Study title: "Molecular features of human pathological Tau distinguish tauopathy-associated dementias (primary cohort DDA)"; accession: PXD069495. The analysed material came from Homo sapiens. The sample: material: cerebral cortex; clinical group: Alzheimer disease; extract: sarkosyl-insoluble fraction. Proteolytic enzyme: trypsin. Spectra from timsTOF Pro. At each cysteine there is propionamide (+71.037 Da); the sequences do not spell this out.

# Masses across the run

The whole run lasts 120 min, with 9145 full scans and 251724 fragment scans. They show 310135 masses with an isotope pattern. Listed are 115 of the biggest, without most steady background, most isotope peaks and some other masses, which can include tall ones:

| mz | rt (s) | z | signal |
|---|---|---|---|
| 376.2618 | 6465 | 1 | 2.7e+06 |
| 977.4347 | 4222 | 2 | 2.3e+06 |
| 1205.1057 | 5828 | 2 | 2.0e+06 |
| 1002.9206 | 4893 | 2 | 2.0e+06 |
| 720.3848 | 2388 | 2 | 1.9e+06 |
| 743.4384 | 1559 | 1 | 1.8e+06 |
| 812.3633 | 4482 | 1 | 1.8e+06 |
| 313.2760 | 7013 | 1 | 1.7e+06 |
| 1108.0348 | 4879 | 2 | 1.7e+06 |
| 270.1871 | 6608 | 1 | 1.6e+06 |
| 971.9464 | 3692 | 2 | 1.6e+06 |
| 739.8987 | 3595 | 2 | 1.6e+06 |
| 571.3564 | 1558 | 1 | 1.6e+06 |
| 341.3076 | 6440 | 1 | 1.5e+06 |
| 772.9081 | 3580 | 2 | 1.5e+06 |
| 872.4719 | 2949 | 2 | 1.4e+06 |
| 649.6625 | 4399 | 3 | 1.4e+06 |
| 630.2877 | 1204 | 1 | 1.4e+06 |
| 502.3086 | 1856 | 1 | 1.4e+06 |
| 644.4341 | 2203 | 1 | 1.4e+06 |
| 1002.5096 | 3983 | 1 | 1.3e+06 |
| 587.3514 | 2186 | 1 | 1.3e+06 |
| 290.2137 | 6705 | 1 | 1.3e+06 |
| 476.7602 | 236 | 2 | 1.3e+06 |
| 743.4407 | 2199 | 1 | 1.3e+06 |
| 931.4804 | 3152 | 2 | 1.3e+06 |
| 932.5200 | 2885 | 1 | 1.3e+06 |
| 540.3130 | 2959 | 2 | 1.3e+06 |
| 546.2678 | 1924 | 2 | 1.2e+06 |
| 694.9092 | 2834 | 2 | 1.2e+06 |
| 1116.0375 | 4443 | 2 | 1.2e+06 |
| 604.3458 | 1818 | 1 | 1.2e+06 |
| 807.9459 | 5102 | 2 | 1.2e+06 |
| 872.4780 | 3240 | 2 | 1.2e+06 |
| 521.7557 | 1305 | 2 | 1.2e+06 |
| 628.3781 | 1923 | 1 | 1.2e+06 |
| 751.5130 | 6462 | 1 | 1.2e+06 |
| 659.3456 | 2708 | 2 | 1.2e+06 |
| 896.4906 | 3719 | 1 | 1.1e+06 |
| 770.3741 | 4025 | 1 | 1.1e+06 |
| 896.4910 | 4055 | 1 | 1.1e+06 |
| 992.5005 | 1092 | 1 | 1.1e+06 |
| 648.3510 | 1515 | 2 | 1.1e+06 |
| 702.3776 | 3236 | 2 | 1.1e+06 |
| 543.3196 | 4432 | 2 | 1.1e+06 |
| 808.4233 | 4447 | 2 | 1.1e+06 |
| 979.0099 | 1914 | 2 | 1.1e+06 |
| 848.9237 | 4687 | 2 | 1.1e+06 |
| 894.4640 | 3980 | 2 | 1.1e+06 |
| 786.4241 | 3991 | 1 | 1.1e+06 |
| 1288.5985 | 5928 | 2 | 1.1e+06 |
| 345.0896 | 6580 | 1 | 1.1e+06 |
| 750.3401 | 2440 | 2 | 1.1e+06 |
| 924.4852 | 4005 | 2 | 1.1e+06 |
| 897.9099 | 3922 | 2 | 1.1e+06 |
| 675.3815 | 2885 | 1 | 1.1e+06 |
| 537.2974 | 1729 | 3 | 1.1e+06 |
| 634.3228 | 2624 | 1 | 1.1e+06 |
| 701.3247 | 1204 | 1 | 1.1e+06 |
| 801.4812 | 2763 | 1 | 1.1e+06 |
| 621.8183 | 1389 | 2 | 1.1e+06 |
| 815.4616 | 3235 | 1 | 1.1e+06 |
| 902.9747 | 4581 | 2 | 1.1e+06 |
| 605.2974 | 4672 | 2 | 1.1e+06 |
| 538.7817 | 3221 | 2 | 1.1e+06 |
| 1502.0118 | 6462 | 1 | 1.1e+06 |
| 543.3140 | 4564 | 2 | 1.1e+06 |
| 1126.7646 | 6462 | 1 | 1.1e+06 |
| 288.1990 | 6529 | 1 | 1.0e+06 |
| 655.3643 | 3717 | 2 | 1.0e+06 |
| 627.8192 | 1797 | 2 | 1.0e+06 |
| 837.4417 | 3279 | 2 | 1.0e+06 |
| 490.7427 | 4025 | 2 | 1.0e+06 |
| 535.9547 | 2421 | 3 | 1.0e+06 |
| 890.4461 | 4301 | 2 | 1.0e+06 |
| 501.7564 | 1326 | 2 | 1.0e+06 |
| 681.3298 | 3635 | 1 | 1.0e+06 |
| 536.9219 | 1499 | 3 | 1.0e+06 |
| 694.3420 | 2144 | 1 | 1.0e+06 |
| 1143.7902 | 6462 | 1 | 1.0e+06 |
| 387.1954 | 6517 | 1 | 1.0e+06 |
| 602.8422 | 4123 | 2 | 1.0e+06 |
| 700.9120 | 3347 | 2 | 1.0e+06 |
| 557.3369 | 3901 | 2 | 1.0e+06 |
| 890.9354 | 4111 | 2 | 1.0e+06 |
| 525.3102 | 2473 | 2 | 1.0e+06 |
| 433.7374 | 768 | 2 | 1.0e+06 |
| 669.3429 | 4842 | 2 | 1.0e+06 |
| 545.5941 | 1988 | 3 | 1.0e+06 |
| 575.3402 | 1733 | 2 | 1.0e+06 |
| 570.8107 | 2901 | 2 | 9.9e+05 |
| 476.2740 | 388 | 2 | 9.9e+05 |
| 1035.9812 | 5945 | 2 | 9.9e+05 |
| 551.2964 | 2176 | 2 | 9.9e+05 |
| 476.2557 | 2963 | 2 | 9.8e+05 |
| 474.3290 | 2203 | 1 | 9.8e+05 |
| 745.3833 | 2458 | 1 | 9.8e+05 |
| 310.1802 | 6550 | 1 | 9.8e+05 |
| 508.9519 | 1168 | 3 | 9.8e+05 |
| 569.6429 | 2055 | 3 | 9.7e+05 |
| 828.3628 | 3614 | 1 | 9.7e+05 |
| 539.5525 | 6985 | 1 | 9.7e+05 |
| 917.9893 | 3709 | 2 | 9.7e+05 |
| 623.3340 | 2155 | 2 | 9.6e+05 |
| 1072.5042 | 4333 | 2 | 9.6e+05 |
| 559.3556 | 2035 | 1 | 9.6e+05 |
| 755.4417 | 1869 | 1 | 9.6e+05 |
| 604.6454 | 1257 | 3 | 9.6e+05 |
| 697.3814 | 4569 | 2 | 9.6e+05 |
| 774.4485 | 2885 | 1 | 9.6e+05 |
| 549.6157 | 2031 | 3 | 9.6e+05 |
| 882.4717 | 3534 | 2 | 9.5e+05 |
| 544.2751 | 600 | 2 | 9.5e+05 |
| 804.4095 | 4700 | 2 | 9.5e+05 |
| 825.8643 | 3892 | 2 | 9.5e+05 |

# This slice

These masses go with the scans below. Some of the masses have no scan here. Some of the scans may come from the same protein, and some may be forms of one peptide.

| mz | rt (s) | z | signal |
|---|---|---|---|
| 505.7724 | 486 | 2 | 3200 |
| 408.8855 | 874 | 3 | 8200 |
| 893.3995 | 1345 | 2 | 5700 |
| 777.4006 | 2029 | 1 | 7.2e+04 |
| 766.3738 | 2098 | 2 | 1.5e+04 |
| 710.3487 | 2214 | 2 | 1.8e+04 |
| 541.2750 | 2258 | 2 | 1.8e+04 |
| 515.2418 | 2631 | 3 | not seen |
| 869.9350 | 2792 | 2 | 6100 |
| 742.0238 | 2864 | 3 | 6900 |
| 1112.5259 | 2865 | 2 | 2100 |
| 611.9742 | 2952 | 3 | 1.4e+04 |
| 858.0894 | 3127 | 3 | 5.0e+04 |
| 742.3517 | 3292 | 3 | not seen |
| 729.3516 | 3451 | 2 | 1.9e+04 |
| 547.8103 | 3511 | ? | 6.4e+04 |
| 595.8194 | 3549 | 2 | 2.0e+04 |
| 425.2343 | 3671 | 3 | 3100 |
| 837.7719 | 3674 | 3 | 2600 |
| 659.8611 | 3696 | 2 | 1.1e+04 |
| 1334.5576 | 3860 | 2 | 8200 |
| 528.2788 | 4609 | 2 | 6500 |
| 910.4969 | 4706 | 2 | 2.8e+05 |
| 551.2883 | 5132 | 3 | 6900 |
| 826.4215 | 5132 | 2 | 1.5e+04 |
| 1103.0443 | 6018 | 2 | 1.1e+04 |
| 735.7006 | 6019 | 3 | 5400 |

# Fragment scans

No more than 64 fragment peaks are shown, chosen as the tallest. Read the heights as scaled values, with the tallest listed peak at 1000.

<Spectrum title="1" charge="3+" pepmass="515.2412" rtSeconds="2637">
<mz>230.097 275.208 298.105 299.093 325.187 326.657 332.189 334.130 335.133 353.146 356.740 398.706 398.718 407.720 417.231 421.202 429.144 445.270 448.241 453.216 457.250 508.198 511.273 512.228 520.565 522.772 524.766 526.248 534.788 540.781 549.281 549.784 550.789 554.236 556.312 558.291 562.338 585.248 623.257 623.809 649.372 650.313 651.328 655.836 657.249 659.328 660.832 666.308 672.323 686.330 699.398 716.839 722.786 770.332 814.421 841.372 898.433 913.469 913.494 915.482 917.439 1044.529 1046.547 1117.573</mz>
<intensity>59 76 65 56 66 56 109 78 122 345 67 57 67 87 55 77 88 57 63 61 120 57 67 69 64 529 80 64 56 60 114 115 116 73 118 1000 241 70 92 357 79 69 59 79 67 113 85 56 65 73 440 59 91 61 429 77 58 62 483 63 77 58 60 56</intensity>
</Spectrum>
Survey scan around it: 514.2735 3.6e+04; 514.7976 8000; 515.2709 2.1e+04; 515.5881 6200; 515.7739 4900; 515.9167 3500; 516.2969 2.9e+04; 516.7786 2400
Likeliest peptide: unidentified

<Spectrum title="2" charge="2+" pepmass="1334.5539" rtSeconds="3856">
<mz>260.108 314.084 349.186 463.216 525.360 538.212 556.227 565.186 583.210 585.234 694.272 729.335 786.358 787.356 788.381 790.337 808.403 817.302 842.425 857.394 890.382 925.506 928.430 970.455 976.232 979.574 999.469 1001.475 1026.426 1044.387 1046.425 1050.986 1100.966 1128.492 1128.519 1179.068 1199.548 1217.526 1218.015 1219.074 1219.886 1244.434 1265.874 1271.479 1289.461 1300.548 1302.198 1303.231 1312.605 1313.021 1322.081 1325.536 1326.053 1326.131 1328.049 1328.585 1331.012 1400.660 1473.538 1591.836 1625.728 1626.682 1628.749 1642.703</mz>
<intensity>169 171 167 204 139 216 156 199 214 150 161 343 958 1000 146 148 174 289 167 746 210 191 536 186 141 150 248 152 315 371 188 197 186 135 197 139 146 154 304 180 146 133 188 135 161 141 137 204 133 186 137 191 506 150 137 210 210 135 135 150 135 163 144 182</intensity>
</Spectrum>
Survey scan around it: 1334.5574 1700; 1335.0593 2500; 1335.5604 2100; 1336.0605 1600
Likeliest peptide: FSFCCSPEPEAEAEAAAGPGPCER (prob. 99%)
Source protein: Sequestosome-1 (SQSTM1, Q13501)
Ion assignments: 538.212 (b4-H2O), 556.227 (b4), 729.335 (y6), 786.358 (y7), 817.302 (b6), 857.394 (y8), 928.430 (y9), 999.469 (y10), 1128.519 (y11), 1199.548 (y12), 1326.053 (parent-NH3++), 1328.585 (y13), 1625.728 (y16)

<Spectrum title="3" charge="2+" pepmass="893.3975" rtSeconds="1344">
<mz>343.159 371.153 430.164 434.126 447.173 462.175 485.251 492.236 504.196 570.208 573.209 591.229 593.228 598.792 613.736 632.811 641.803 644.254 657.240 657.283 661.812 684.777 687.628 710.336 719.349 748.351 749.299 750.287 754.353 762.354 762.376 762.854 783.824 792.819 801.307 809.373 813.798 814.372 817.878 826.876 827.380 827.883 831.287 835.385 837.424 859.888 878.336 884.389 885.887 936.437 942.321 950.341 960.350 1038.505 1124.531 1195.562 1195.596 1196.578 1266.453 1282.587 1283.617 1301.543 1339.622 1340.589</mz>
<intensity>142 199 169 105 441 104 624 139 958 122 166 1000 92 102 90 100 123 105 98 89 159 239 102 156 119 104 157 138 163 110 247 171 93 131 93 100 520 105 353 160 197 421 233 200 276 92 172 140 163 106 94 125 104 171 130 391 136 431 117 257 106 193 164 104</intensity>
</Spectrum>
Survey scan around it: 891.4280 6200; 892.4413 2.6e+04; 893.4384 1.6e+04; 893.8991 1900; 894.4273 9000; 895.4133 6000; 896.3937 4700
Likeliest peptide: AGEARPGPTAESASGPSED (prob. 99%)
Source protein: Sequestosome-1 (SQSTM1, Q13501)
Ion assignments: 371.153 (internal GPSE), 447.173 (y4), 485.251 (b5), 504.196 (y5), 573.209 (y6-H2O), 591.229 (y6), 632.811 (b14-H2O++), 641.803 (b14++), 644.254 (y7-H2O), 661.812 (b15-NH3++), 710.336 (b16-NH3++), 719.349 (b8-NH3), 749.299 (y8), 762.354 (b17++), 762.854 (b17++ M+1), 817.878 (b18-H2O++), 826.876 (b18++), 827.380 (b18++ M+1), 837.424 (b9), 878.336 (y9), 884.389 (parent-H2O++), 1124.531 (b12), 1195.562 (b13), 1282.587 (b14), 1301.543 (y14), 1339.622 (b15)

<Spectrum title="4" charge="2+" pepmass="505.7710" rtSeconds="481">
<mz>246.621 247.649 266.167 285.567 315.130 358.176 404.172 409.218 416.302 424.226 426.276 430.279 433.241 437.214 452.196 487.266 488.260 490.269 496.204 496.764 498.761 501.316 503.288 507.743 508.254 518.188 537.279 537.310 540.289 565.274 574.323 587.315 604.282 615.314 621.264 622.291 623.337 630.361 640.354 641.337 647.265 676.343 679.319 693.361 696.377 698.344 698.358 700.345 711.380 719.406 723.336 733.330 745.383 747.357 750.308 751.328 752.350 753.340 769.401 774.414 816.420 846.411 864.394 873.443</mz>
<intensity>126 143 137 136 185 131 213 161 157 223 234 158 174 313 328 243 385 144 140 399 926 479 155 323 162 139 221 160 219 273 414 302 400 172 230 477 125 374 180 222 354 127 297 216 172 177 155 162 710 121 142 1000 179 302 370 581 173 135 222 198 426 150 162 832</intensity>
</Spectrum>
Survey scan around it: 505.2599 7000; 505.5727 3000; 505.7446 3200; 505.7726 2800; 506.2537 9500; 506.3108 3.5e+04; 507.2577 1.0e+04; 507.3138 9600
Likeliest peptide: EGIHANEIK (prob. 99%)
Source protein: Serine/threonine-protein kinase MRCK alpha (CDC42BPA, Q5VT25)
Ion assignments: 315.130 (internal ANE), 409.218 (a4), 437.214 (b4), 496.764 (parent-H2O++), 503.288 (y4), 508.254 (b5), 574.323 (y5), 604.282 (b6-H2O), 622.291 (b6), 693.361 (y6-H2O), 711.380 (y6), 733.330 (b7-H2O), 751.328 (b7), 846.411 (b8-H2O)

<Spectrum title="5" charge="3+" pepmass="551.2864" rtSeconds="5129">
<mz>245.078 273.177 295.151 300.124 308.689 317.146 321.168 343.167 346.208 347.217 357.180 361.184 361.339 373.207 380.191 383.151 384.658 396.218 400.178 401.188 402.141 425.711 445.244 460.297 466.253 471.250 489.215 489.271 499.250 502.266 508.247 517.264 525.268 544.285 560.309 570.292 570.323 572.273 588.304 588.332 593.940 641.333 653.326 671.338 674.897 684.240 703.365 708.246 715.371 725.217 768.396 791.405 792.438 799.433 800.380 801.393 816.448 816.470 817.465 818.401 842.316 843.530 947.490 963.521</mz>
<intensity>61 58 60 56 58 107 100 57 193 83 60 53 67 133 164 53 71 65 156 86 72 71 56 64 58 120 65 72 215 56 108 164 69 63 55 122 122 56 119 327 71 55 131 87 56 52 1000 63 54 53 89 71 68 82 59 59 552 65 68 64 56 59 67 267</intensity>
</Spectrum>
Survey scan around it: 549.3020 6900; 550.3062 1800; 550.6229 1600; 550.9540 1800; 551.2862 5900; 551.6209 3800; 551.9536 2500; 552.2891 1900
Likeliest peptide: TSQTVATFLDELAQK (prob. 99%)
Source protein: Thimet oligopeptidase (THOP1, P52888)
Ion assignments: 245.078 (internal DE), 300.124 (b3-NH3), 317.146 (b3), 346.208 (y3), 373.207 (internal TVAT), 400.178 (b4-H2O), 489.271 (a5), 499.250 (b5-H2O), 517.264 (b5), 560.309 (a6), 570.292 (b6-H2O), 570.323 (y5-H2O), 588.304 (b6), 588.332 (y5), 671.338 (b7-H2O), 703.365 (y6), 799.433 (y7-NH3), 816.448 (y7), 818.401 (b8-H2O), 963.521 (y8)

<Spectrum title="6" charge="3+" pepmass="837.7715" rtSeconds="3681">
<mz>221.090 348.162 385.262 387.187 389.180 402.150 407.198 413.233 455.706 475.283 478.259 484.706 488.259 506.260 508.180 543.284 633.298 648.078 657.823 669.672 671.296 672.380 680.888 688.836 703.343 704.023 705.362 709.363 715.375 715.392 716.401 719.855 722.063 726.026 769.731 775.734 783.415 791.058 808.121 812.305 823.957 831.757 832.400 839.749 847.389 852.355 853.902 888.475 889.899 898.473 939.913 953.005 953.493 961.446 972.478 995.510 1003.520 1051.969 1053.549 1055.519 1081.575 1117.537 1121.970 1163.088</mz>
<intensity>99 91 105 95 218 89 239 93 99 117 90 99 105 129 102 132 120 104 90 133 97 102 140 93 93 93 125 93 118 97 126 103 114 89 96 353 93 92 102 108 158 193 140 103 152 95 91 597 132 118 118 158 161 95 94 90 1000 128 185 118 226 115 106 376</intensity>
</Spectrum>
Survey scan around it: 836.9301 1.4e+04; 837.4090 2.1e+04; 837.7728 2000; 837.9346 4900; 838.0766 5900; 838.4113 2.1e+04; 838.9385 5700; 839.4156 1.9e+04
Likeliest peptide: SVYGVTEESQAQSPVHVLSQPIR (prob. 99%)
Source protein: Regulator of G-protein signaling 6 (RGS6, P49758)
Ion assignments: 221.090 (internal YG), 385.262 (y3), 387.187 (internal GVTE), 389.180 (b4-H2O), 407.198 (b4), 475.283 (y8++), 488.259 (b5-H2O), 506.260 (b5), 672.380 (y12-NH3++), 680.888 (y12++), 716.401 (y13++), 775.734 (y21+++), 823.957 (y15++), 831.757 (parent-H2O+++), 847.389 (b8-H2O), 888.475 (y16++), 953.005 (y17++), 1003.520 (y18++), 1055.519 (b20-NH3++), 1081.575 (y20++), 1163.088 (y21++)

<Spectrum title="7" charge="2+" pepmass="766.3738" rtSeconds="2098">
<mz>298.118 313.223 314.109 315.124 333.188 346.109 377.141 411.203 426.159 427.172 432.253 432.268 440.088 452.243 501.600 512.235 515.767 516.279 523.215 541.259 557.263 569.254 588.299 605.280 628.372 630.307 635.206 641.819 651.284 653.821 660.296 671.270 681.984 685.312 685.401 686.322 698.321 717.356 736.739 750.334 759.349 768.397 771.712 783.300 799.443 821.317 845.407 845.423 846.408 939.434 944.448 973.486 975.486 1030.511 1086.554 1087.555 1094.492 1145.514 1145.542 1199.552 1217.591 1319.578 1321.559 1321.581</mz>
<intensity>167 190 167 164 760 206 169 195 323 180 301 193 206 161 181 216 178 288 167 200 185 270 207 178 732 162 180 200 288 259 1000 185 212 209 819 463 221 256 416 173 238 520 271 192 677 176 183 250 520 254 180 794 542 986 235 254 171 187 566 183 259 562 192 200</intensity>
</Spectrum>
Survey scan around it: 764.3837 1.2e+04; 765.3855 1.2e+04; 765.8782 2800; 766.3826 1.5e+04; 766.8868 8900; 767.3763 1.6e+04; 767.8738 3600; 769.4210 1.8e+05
Likeliest peptide: VICDGCNGPVVGTR (prob. 99%)
Source protein: Sequestosome-1 (SQSTM1, Q13501)
Ion assignments: 333.188 (y3), 432.253 (y4), 515.767 (y10++), 628.372 (y6), 651.284 (y12-H2O++), 660.296 (y12++), 685.401 (y7), 799.443 (y8), 973.486 (y9), 1030.511 (y10), 1145.542 (y11), 1199.552 (b11), 1319.578 (y12)

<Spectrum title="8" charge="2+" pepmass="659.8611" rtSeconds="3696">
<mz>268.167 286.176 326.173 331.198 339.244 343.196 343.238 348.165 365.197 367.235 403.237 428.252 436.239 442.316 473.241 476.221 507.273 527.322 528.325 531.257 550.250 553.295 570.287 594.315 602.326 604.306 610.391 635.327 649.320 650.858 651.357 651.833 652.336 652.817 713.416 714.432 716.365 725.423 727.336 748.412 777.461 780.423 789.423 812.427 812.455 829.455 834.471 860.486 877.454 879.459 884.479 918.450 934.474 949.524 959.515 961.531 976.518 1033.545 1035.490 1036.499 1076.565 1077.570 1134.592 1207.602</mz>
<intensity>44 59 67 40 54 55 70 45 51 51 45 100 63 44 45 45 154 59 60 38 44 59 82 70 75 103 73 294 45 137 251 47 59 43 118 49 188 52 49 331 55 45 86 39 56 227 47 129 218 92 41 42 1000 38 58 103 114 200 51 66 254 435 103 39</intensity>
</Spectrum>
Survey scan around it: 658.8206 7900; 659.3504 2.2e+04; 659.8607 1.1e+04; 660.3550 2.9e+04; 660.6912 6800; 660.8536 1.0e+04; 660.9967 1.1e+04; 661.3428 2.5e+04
Likeliest peptide: QITFLNAQIDR (prob. 99%)
Source protein: Regulator of G-protein signaling 6 (RGS6, P49758)
Ion assignments: 326.173 (b3-NH3), 343.196 (b3), 403.237 (y3), 473.241 (b4-NH3), 602.326 (y5), 650.858 (parent-H2O++), 651.357 (parent-NH3++), 716.365 (y6), 812.427 (y7-NH3), 829.455 (y7), 976.518 (y8), 1077.570 (y9)

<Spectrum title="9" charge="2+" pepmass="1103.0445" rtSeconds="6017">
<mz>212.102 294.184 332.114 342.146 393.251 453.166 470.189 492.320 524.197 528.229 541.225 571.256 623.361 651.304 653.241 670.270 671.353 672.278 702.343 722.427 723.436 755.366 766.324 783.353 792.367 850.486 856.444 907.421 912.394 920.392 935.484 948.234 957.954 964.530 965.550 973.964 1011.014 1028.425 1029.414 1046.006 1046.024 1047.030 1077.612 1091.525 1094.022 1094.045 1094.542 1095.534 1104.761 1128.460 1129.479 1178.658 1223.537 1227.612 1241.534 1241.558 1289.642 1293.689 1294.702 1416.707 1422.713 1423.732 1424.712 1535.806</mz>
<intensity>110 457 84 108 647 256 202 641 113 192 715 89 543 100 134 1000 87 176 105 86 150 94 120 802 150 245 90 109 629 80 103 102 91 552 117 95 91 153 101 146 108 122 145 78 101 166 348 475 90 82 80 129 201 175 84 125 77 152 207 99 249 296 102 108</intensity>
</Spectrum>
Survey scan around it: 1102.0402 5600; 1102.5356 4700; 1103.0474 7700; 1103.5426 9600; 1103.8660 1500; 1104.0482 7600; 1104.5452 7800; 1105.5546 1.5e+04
Likeliest peptide: NPEEAELEDTLNQVMVVFK (prob. 99%)
Source protein: Cullin-1 (CUL1, Q13616)
Ion assignments: 212.102 (b2), 294.184 (y2), 393.251 (y3), 453.166 (b4-NH3), 470.189 (b4), 492.320 (y4), 524.197 (b5-NH3), 541.225 (b5), 623.361 (y5), 653.241 (b6-NH3), 670.270 (b6), 722.427 (y6), 766.324 (b7-NH3), 783.353 (b7), 850.486 (y7), 912.394 (b8), 964.530 (y8), 1046.024 (y18++), 1077.612 (y9), 1094.045 (parent-H2O++), 1094.542 (parent-NH3++), 1128.460 (b10), 1178.658 (y10), 1223.537 (b11-H2O), 1241.558 (b11), 1293.689 (y11), 1294.702 (y11 M+1), 1422.713 (y12), 1535.806 (y13)

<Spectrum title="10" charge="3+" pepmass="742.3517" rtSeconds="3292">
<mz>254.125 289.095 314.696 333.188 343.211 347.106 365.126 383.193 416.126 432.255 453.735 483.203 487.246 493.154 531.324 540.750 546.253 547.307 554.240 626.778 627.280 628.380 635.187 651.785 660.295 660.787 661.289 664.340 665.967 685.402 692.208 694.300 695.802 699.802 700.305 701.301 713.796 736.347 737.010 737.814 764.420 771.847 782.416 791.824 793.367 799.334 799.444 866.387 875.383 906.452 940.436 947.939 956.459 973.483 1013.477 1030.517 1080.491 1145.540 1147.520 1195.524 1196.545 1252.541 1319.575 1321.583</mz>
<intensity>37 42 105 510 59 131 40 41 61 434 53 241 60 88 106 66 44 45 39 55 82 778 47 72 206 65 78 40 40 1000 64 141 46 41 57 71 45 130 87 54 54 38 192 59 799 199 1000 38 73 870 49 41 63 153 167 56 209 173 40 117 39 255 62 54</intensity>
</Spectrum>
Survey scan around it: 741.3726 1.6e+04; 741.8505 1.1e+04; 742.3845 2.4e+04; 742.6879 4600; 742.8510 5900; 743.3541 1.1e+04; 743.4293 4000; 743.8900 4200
Relative to scan 7, the neutral mass is about 693.30 Da heavier. Shared peaks include scan 7's y6, y7, y8, y9, y10, y11, y12 and y12++.
Likeliest peptide: N[Deamidated]MVHPNVICDGCNGPVVGTR (prob. 98%)
Source protein: Sequestosome-1 (SQSTM1, Q13501)
Ion assignments: 289.095 (internal CN), 314.696 (y6++), 333.188 (y3), 432.255 (y4), 453.735 (b8++), 483.203 (b4), 487.246 (y9++), 531.324 (y5), 540.750 (b9++), 626.778 (b11++), 627.280 (b11++ M+1), 628.380 (y6), 651.785 (y12-NH3++), 660.295 (y12++), 685.402 (y7), 694.300 (b6), 713.796 (b12++), 736.347 (parent-H2O+++), 782.416 (y8-NH3), 793.367 (b7), 799.334 (b14++), 799.444 (y8), 906.452 (b8), 940.436 (y17++), 956.459 (y9-NH3), 973.483 (y9), 1013.477 (y10-NH3), 1030.517 (y10), 1080.491 (b9), 1145.540 (y11), 1195.524 (b10), 1252.541 (b11), 1319.575 (y12)

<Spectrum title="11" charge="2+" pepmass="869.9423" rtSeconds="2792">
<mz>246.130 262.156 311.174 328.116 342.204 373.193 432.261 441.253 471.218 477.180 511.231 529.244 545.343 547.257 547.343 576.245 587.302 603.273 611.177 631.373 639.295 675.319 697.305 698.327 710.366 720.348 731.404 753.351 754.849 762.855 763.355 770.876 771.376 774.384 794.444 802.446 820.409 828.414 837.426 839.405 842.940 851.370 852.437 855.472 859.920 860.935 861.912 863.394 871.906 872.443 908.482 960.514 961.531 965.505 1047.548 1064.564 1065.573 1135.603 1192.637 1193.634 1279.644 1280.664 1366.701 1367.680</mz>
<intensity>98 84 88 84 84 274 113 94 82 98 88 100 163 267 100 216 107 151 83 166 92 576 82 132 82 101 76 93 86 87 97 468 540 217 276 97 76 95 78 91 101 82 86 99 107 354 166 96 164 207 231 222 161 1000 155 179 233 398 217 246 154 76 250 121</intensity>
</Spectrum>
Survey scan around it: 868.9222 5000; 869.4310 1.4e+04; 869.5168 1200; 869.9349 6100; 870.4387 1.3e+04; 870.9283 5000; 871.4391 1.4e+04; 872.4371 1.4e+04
Likeliest peptide: VVCSSGAVGNYSGGLAVK (prob. 99%)
Source protein: Methylated-DNA--protein-cysteine methyltransferase (MGMT, P16455)
Ion assignments: 373.193 (b3), 529.244 (b5-H2O), 547.257 (b5), 631.373 (y7), 675.319 (b7), 770.876 (y16++), 771.376 (y16++ M+1), 774.384 (b8), 794.444 (y8), 820.409 (y17++), 860.935 (parent-H2O++), 908.482 (y9), 965.505 (y10), 1047.548 (y11-NH3), 1064.564 (y11), 1065.573 (y11 M+1), 1135.603 (y12), 1192.637 (y13), 1193.634 (y13 M+1), 1279.644 (y14), 1366.701 (y15)

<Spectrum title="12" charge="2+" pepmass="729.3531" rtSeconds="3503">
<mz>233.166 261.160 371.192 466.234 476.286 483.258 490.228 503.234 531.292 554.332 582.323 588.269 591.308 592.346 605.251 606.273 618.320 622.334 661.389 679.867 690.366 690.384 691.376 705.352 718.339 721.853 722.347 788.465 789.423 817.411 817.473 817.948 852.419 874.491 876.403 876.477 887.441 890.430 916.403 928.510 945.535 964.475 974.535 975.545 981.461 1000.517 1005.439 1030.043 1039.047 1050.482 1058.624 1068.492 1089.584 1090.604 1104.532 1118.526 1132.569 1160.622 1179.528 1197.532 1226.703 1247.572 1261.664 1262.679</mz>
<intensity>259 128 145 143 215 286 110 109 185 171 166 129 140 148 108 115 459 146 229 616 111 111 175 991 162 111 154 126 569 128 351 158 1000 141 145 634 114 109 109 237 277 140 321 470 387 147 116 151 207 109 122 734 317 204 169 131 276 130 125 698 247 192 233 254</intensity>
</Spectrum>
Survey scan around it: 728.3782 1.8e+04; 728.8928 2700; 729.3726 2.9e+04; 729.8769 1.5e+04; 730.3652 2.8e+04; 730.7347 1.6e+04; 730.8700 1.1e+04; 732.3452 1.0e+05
Likeliest peptide: FLESEFSSENLR (prob. 99%)
Source protein: Regulator of G-protein signaling 6 (RGS6, P49758) (or a close relative)
Ion assignments: 233.166 (a2), 261.160 (b2), 531.292 (y4), 588.269 (b5-H2O), 606.273 (b5), 618.320 (y5), 705.352 (y6), 852.419 (y7), 981.461 (y8), 1050.482 (y9-H2O), 1068.492 (y9), 1179.528 (y10-H2O), 1197.532 (y10)

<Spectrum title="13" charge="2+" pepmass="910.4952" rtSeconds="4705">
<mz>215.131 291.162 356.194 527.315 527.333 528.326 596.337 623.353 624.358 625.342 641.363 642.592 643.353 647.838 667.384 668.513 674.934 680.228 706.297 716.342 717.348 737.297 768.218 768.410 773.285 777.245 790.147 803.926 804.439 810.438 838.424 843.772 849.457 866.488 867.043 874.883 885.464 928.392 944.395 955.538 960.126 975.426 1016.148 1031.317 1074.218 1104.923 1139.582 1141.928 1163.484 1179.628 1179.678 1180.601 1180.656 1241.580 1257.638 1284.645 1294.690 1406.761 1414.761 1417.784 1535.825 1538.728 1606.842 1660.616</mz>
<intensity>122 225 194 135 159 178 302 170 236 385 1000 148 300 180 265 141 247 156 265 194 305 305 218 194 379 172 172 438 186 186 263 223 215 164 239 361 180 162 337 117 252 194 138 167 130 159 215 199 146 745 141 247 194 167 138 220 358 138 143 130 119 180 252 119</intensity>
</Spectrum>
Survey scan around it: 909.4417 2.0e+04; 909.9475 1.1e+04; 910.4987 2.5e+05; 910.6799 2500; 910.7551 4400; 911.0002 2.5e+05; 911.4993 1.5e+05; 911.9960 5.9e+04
Likeliest peptide: no reliable match

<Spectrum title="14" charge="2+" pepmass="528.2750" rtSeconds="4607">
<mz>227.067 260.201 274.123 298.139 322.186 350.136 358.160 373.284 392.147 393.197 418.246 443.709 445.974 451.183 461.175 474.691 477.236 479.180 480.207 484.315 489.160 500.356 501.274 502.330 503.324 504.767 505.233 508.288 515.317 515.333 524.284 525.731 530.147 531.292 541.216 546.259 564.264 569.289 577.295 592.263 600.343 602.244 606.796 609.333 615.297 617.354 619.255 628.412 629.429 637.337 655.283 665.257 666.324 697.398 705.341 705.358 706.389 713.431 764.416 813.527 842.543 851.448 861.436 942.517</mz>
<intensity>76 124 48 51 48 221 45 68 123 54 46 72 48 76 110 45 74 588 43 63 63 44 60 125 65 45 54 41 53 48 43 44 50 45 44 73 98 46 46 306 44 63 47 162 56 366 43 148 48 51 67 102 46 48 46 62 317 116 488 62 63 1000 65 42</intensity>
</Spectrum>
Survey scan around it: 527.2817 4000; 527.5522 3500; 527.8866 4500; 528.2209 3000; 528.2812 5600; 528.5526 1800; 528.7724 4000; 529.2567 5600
Likeliest peptide: GFSFDEILK (prob. 99%)
Source protein: Regulator of G-protein signaling 6 (RGS6, P49758)
Ion assignments: 260.201 (y2), 274.123 (b3-H2O), 350.136 (internal SFD), 373.284 (y3), 392.147 (internal FDE), 479.180 (internal SFDE), 484.315 (y4-H2O), 502.330 (y4), 505.233 (internal FDEI), 617.354 (y5), 665.257 (b6-H2O), 764.416 (y6), 851.448 (y7)

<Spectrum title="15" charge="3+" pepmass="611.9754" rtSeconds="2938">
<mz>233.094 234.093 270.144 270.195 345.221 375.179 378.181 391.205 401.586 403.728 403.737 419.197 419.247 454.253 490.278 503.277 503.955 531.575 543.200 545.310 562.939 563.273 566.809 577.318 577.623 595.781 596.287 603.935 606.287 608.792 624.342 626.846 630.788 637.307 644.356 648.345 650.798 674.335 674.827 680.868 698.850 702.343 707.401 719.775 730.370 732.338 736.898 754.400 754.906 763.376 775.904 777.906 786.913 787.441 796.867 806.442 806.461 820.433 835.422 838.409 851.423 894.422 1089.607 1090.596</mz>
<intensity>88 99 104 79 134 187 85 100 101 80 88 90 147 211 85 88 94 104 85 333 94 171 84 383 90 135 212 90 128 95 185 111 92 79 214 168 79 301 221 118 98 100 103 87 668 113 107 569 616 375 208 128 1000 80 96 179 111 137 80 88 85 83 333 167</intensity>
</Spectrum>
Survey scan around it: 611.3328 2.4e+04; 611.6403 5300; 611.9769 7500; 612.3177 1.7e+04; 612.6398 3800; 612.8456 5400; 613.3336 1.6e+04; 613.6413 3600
Likeliest peptide: SCILRPGGSEDASAMLR (prob. 99%)
Source protein: Thimet oligopeptidase (THOP1, P52888)
Ion assignments: 234.093 (a2), 270.195 (y2-H2O), 391.205 (b7-NH3++), 419.247 (y3), 490.278 (y4), 577.318 (y5), 595.781 (y12++), 606.287 (parent-NH3+++), 644.356 (b5), 648.345 (y6), 730.370 (y14++), 763.376 (y7), 777.906 (y15-H2O++), 786.913 (y15++), 838.409 (b8-NH3)

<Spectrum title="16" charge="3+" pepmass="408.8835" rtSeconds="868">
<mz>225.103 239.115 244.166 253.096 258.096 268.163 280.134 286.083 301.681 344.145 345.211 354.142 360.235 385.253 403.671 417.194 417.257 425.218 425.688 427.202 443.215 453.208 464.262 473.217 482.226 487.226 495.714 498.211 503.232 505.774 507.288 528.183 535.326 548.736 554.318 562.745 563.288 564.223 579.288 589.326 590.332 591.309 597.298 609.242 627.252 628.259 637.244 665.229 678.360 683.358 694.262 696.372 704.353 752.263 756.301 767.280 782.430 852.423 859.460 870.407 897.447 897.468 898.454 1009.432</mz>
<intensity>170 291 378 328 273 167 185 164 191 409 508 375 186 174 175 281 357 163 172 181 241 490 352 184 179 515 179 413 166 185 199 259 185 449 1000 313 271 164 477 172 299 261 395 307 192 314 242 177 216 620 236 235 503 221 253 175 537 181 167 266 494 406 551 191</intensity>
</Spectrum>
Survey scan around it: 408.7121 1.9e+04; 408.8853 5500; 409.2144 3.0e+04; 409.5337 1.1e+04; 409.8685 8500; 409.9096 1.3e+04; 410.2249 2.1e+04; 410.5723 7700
Likeliest peptide: VDIDVEHGGKR (prob. 99%)
Source protein: Sequestosome-1 (SQSTM1, Q13501)
Ion assignments: 344.145 (internal DID), 360.235 (y3), 417.257 (y4), 443.215 (b4), 505.774 (y9++), 554.318 (y5), 563.288 (y10++), 683.358 (y6), 782.430 (y7), 897.447 (y8), 898.454 (y8 M+1)

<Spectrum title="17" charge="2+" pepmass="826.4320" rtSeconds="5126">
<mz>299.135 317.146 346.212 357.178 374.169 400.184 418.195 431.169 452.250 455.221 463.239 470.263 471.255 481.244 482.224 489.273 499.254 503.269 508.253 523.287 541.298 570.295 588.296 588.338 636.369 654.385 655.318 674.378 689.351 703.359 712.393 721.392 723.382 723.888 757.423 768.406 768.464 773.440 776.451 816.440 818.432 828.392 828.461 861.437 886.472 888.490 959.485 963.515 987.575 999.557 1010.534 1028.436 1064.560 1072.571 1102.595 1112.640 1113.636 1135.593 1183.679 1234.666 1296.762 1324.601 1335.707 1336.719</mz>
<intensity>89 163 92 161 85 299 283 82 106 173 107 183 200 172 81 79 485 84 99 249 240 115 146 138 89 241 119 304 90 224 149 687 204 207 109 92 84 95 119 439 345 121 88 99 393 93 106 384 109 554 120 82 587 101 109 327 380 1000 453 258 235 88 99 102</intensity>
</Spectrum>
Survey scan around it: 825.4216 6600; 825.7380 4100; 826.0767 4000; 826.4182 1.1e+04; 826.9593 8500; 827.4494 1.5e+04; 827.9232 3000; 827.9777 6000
Same neutral mass as scan 5, in a different charge state and at about the same time. Recurring here: scan 5's b3, b6, y3, y5, y6, y7 and y8.
Likeliest peptide: TSQTVATFLDELAQK (prob. 99%)
Source protein: Thimet oligopeptidase (THOP1, P52888)
Ion assignments: 299.135 (b3-H2O), 317.146 (b3), 346.212 (y3), 400.184 (b4-H2O), 418.195 (b4), 499.254 (b5-H2O), 570.295 (b6-H2O), 588.296 (b6), 588.338 (y5), 689.351 (b7), 703.359 (y6), 723.382 (y13-H2O++), 723.888 (y13-NH3++), 816.440 (y7), 963.515 (y8), 1064.560 (y9), 1135.593 (y10), 1234.666 (y11), 1335.707 (y12), 1336.719 (y12 M+1)

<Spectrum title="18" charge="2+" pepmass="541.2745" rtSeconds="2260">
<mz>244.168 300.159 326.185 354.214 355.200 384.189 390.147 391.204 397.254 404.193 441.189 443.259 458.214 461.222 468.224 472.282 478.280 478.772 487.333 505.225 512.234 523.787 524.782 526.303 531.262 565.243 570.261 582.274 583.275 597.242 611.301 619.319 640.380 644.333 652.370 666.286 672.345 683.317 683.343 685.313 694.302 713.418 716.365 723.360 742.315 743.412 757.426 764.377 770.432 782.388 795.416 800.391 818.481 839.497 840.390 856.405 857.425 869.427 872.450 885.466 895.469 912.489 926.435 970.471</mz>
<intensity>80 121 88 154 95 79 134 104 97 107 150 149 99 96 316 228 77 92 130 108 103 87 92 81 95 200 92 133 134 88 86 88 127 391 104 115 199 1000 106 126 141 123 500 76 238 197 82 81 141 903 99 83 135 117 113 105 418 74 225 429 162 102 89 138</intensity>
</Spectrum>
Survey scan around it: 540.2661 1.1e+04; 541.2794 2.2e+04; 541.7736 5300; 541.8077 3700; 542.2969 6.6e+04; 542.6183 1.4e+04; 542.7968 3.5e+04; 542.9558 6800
Likeliest peptide: GELVTNCFK (prob. 99%)
Source protein: Cullin-1 (CUL1, Q13616)
Ion assignments: 300.159 (b3), 390.147 (internal TNC), 468.224 (y3), 565.243 (y4-NH3), 582.274 (y4), 666.286 (y5-NH3), 683.317 (y5), 764.377 (y6-H2O), 782.388 (y6), 895.469 (y7)

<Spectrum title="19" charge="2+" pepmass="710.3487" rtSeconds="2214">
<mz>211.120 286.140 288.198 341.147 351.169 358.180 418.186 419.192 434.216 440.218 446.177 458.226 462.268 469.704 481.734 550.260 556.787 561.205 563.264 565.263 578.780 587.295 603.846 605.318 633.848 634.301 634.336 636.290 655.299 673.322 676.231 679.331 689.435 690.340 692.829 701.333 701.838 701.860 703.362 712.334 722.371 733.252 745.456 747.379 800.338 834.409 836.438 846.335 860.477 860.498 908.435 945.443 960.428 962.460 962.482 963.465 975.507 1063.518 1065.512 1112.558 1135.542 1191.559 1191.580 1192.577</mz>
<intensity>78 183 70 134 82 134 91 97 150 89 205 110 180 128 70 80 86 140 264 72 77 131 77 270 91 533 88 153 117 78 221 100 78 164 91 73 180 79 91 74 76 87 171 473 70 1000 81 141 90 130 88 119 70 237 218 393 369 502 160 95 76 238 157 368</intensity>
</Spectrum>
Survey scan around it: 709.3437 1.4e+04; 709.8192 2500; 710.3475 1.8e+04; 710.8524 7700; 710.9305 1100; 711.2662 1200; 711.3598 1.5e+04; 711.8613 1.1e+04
Likeliest peptide: VEGATQSLAEQMR (prob. 99%)
Source protein: Sequestosome-1 (SQSTM1, Q13501)
Ion assignments: 286.140 (b3), 434.216 (y3), 440.218 (b5-H2O), 458.226 (b5), 481.734 (y8++), 563.264 (y4), 587.295 (y11-H2O++), 634.301 (y5), 655.299 (b7-H2O), 673.322 (b7), 701.333 (parent-H2O++), 701.838 (parent-NH3++), 747.379 (y6), 834.409 (y7), 945.443 (y8-NH3), 962.482 (y8), 1063.518 (y9), 1191.580 (y11)

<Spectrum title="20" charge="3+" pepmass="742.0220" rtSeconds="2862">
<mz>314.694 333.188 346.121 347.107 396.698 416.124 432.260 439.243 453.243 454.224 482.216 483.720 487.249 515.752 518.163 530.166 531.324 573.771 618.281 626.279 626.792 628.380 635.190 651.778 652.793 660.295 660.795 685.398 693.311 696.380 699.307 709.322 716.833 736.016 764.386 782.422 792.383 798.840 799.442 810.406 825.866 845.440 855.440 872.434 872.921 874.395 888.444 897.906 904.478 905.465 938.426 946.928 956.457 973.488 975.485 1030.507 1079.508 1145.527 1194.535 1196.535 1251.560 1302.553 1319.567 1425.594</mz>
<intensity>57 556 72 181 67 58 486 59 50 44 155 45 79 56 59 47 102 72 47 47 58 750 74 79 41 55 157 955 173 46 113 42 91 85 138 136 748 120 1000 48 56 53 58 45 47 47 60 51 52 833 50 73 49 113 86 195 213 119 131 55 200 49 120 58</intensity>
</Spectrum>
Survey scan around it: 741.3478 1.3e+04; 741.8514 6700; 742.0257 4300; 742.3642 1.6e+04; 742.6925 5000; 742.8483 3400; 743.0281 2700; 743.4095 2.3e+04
Compared with scan 10, this peptide measures about 0.99 Da lighter. Recurring here: that scan's y7, y8, y9, y9++, y10, y11, y12 and y12++. Moved by the same mass, divided by the ion's charge: that scan's b4 to 482.216, b6 to 693.311, b7 to 792.383, b8 to 905.465, b8++ to 453.243.
Likeliest peptide: NMVHPNVICDGCNGPVVGTR (prob. 99%)
Source protein: Sequestosome-1 (SQSTM1, Q13501)
Ion assignments: 314.694 (y6++), 333.188 (y3), 396.698 (b7++), 432.260 (y4), 453.243 (b8++), 454.224 (a4), 482.216 (b4), 487.249 (y9++), 515.752 (y10++), 531.324 (y5), 626.279 (b11++), 628.380 (y6), 651.778 (y12-NH3++), 660.295 (y12++), 685.398 (y7), 693.311 (b6), 716.833 (y13++), 736.016 (parent-H2O+++), 764.386 (a7), 782.422 (y8-NH3), 792.383 (b7), 798.840 (b14++), 799.442 (y8), 888.444 (b8-NH3), 905.465 (b8), 956.457 (y9-NH3), 973.488 (y9), 1030.507 (y10), 1079.508 (b9), 1145.527 (y11), 1194.535 (b10), 1251.560 (b11), 1302.553 (y12-NH3), 1319.567 (y12), 1425.594 (b12)

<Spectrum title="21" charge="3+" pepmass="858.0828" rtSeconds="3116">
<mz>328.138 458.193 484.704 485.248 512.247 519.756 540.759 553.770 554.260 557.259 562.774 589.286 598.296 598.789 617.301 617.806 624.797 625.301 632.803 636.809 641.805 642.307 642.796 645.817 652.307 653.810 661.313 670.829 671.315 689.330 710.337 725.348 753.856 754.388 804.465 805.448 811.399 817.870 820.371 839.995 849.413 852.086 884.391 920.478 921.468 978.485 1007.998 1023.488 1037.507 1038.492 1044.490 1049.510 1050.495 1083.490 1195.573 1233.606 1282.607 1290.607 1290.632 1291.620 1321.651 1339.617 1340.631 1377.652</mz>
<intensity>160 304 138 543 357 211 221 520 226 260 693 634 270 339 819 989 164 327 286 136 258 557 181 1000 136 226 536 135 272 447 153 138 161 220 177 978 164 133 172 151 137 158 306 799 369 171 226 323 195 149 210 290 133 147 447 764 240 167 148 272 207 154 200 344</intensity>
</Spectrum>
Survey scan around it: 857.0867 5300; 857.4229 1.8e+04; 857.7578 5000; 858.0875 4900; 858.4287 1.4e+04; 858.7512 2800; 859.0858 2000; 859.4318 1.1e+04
Compared with scan 3, the neutral mass is about 786.45 Da heavier. Shared peaks include scan 3's b5, b13, b14, b14++ and b15. Moved by the same mass: scan 3's y4 to 1233.606 (y11 here), y5 to 1290.632 (y12 here), y6 to 1377.652 (y13 here).
Likeliest peptide: AGEARPGPTAESASGPSEDPSVN[Deamidated]FLK (prob. 85%) or other (prob. 15%)
Source protein: Sequestosome-1 (SQSTM1, Q13501)
Ion assignments: 485.248 (b5), 553.770 (b12-H2O++), 554.260 (b12-NH3++), 557.259 (internal PTAESA), 562.774 (b12++), 589.286 (b13-H2O++), 598.296 (b13++), 617.301 (y11++), 617.806 (y11++ M+1), 632.803 (b14-H2O++), 636.809 (y12-H2O++), 641.805 (b14++), 645.817 (y12++), 661.313 (b15-H2O++), 689.330 (y13++), 710.337 (b16-NH3++), 753.856 (b17-NH3++), 805.448 (y7), 817.870 (b18-H2O++), 852.086 (parent-H2O+++), 884.391 (b19++), 920.478 (y8), 1037.507 (b11), 1044.490 (y21++), 1049.510 (y9), 1083.490 (b23++), 1195.573 (b13), 1233.606 (y11), 1282.607 (b14), 1290.632 (y12), 1339.617 (b15), 1340.631 (b15 M+1), 1377.652 (y13)

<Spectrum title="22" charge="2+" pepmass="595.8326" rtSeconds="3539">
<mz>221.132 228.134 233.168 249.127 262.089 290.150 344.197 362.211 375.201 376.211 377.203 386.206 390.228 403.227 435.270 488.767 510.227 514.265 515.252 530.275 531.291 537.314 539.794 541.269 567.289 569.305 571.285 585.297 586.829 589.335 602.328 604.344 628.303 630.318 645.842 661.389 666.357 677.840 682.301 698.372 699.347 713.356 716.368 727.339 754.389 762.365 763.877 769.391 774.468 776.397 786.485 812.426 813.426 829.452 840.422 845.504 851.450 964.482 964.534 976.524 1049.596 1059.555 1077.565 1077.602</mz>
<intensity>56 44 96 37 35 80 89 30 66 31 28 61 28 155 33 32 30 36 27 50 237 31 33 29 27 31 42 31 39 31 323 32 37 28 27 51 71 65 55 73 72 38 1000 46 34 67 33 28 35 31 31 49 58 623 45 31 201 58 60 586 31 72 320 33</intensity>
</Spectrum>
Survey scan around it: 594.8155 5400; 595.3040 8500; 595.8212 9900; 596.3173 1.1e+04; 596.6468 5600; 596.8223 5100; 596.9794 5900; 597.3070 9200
Compared with scan 8, this peptide measures about 128.06 Da lighter. Recurring here: scan 8's y3, y5, y6, y7, y8 and y9.
Likeliest peptide: ITFLNAQIDR (prob. 99%)
Source protein: Regulator of G-protein signaling 6 (RGS6, P49758)
Ion assignments: 228.134 (internal LN), 290.150 (y2), 344.197 (b3-H2O), 362.211 (b3), 375.201 (internal FLN), 386.206 (y3-NH3), 403.227 (y3), 488.767 (y8++), 514.265 (y4-NH3), 530.275 (y9-H2O++), 531.291 (y4), 585.297 (y5-NH3), 586.829 (parent-H2O++), 589.335 (b5), 602.328 (y5), 699.347 (y6-NH3), 716.368 (y6), 812.426 (y7-NH3), 829.452 (y7), 976.524 (y8), 1059.555 (y9-H2O), 1077.565 (y9)

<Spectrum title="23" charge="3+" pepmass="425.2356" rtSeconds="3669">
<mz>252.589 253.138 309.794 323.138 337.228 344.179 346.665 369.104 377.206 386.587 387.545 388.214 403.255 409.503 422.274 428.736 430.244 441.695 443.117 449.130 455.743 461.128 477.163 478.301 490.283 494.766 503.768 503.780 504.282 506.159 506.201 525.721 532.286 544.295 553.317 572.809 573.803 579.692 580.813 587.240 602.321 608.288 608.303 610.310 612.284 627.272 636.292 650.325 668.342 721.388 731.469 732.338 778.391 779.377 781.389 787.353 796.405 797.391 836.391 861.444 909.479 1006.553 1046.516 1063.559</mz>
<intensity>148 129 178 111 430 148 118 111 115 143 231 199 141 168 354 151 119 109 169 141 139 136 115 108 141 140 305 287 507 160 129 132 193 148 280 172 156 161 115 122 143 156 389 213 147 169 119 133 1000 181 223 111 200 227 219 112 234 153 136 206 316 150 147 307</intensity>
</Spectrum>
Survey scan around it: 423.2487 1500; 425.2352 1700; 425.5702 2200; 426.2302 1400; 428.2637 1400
Likeliest peptide: LPGPLQDMFKK (prob. 99%)
Source protein: Complexin-2 (CPLX2, Q6PUV4)
Ion assignments: 387.545 (y10+++), 422.274 (y3), 478.301 (b5), 494.766 (y8-H2O++), 503.768 (y8++), 532.286 (y9++), 553.317 (y4), 580.813 (y10++), 608.303 (internal PGPLQD), 650.325 (y5-H2O), 668.342 (y5), 721.388 (b7), 732.338 (internal PLQDMF), 778.391 (y6-H2O), 779.377 (y6-NH3), 796.405 (y6), 909.479 (y7), 1006.553 (y8), 1046.516 (y9-NH3), 1063.559 (y9)

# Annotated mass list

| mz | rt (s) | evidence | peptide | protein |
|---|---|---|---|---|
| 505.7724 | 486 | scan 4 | EGIHANEIK | CDC42BPA |
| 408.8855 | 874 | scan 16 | VDIDVEHGGKR | SQSTM1 |
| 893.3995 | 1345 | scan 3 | AGEARPGPTAESASGPSED | SQSTM1 |
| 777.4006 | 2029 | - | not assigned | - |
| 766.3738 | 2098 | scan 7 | VICDGCNGPVVGTR | SQSTM1 |
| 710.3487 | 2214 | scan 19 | VEGATQSLAEQMR | SQSTM1 |
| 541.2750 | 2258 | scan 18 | GELVTNCFK | CUL1 |
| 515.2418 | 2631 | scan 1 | not assigned | - |
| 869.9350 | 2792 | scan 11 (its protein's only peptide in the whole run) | VVCSSGAVGNYSGGLAVK | MGMT (rests on one peptide) |
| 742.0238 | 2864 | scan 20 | NMVHPNVICDGCNGPVVGTR | SQSTM1 |
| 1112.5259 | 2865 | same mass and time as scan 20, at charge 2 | NMVHPNVICDGCNGPVVGTR | SQSTM1 |
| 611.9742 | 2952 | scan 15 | SCILRPGGSEDASAMLR | THOP1 |
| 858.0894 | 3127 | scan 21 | AGEARPGPTAESASGPSEDPSVN[Deamidated]FLK | SQSTM1 |
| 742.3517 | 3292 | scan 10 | N[Deamidated]MVHPNVICDGCNGPVVGTR | SQSTM1 |
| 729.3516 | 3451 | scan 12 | FLESEFSSENLR | RGS6 (or a close relative) |
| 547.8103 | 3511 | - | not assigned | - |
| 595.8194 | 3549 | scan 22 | ITFLNAQIDR | RGS6 |
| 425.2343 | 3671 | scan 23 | LPGPLQDMFKK | CPLX2 |
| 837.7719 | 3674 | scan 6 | SVYGVTEESQAQSPVHVLSQPIR | RGS6 |
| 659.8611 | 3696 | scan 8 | QITFLNAQIDR | RGS6 |
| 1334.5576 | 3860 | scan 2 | FSFCCSPEPEAEAEAAAGPGPCER | SQSTM1 |
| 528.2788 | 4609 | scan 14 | GFSFDEILK | RGS6 |
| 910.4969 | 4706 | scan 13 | not assigned | - |
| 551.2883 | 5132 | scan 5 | TSQTVATFLDELAQK | THOP1 |
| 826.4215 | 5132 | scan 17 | TSQTVATFLDELAQK | THOP1 |
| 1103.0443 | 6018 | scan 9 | NPEEAELEDTLNQVMVVFK | CUL1 |
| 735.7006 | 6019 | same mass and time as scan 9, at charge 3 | NPEEAELEDTLNQVMVVFK | CUL1 |

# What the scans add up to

- Scans 2, 3, 7, 10, 16, 19, 20 and 21: 7 peptides of Sequestosome-1 (SQSTM1, Q13501). These scans cover residues 23-46, 120-139, 213-238, 255-265 and 300-312 of its 440 residues.
- Scans 5, 15 and 17: 2 peptides of Thimet oligopeptidase (THOP1, P52888). These scans cover residues 287-301 and 643-659 of its 689 residues.
- Scans 6, 8, 12, 14 and 22: 5 peptides of Regulator of G-protein signaling 6 (RGS6, P49758). These scans cover residues 232-254, 264-274, 334-342 and 353-364 of its 472 residues. 1 of the peptides could also come from a close relative.
- Scans 9 and 18: 2 peptides of Cullin-1 (CUL1, Q13616). These scans cover residues 436-454 and 588-596 of its 776 residues.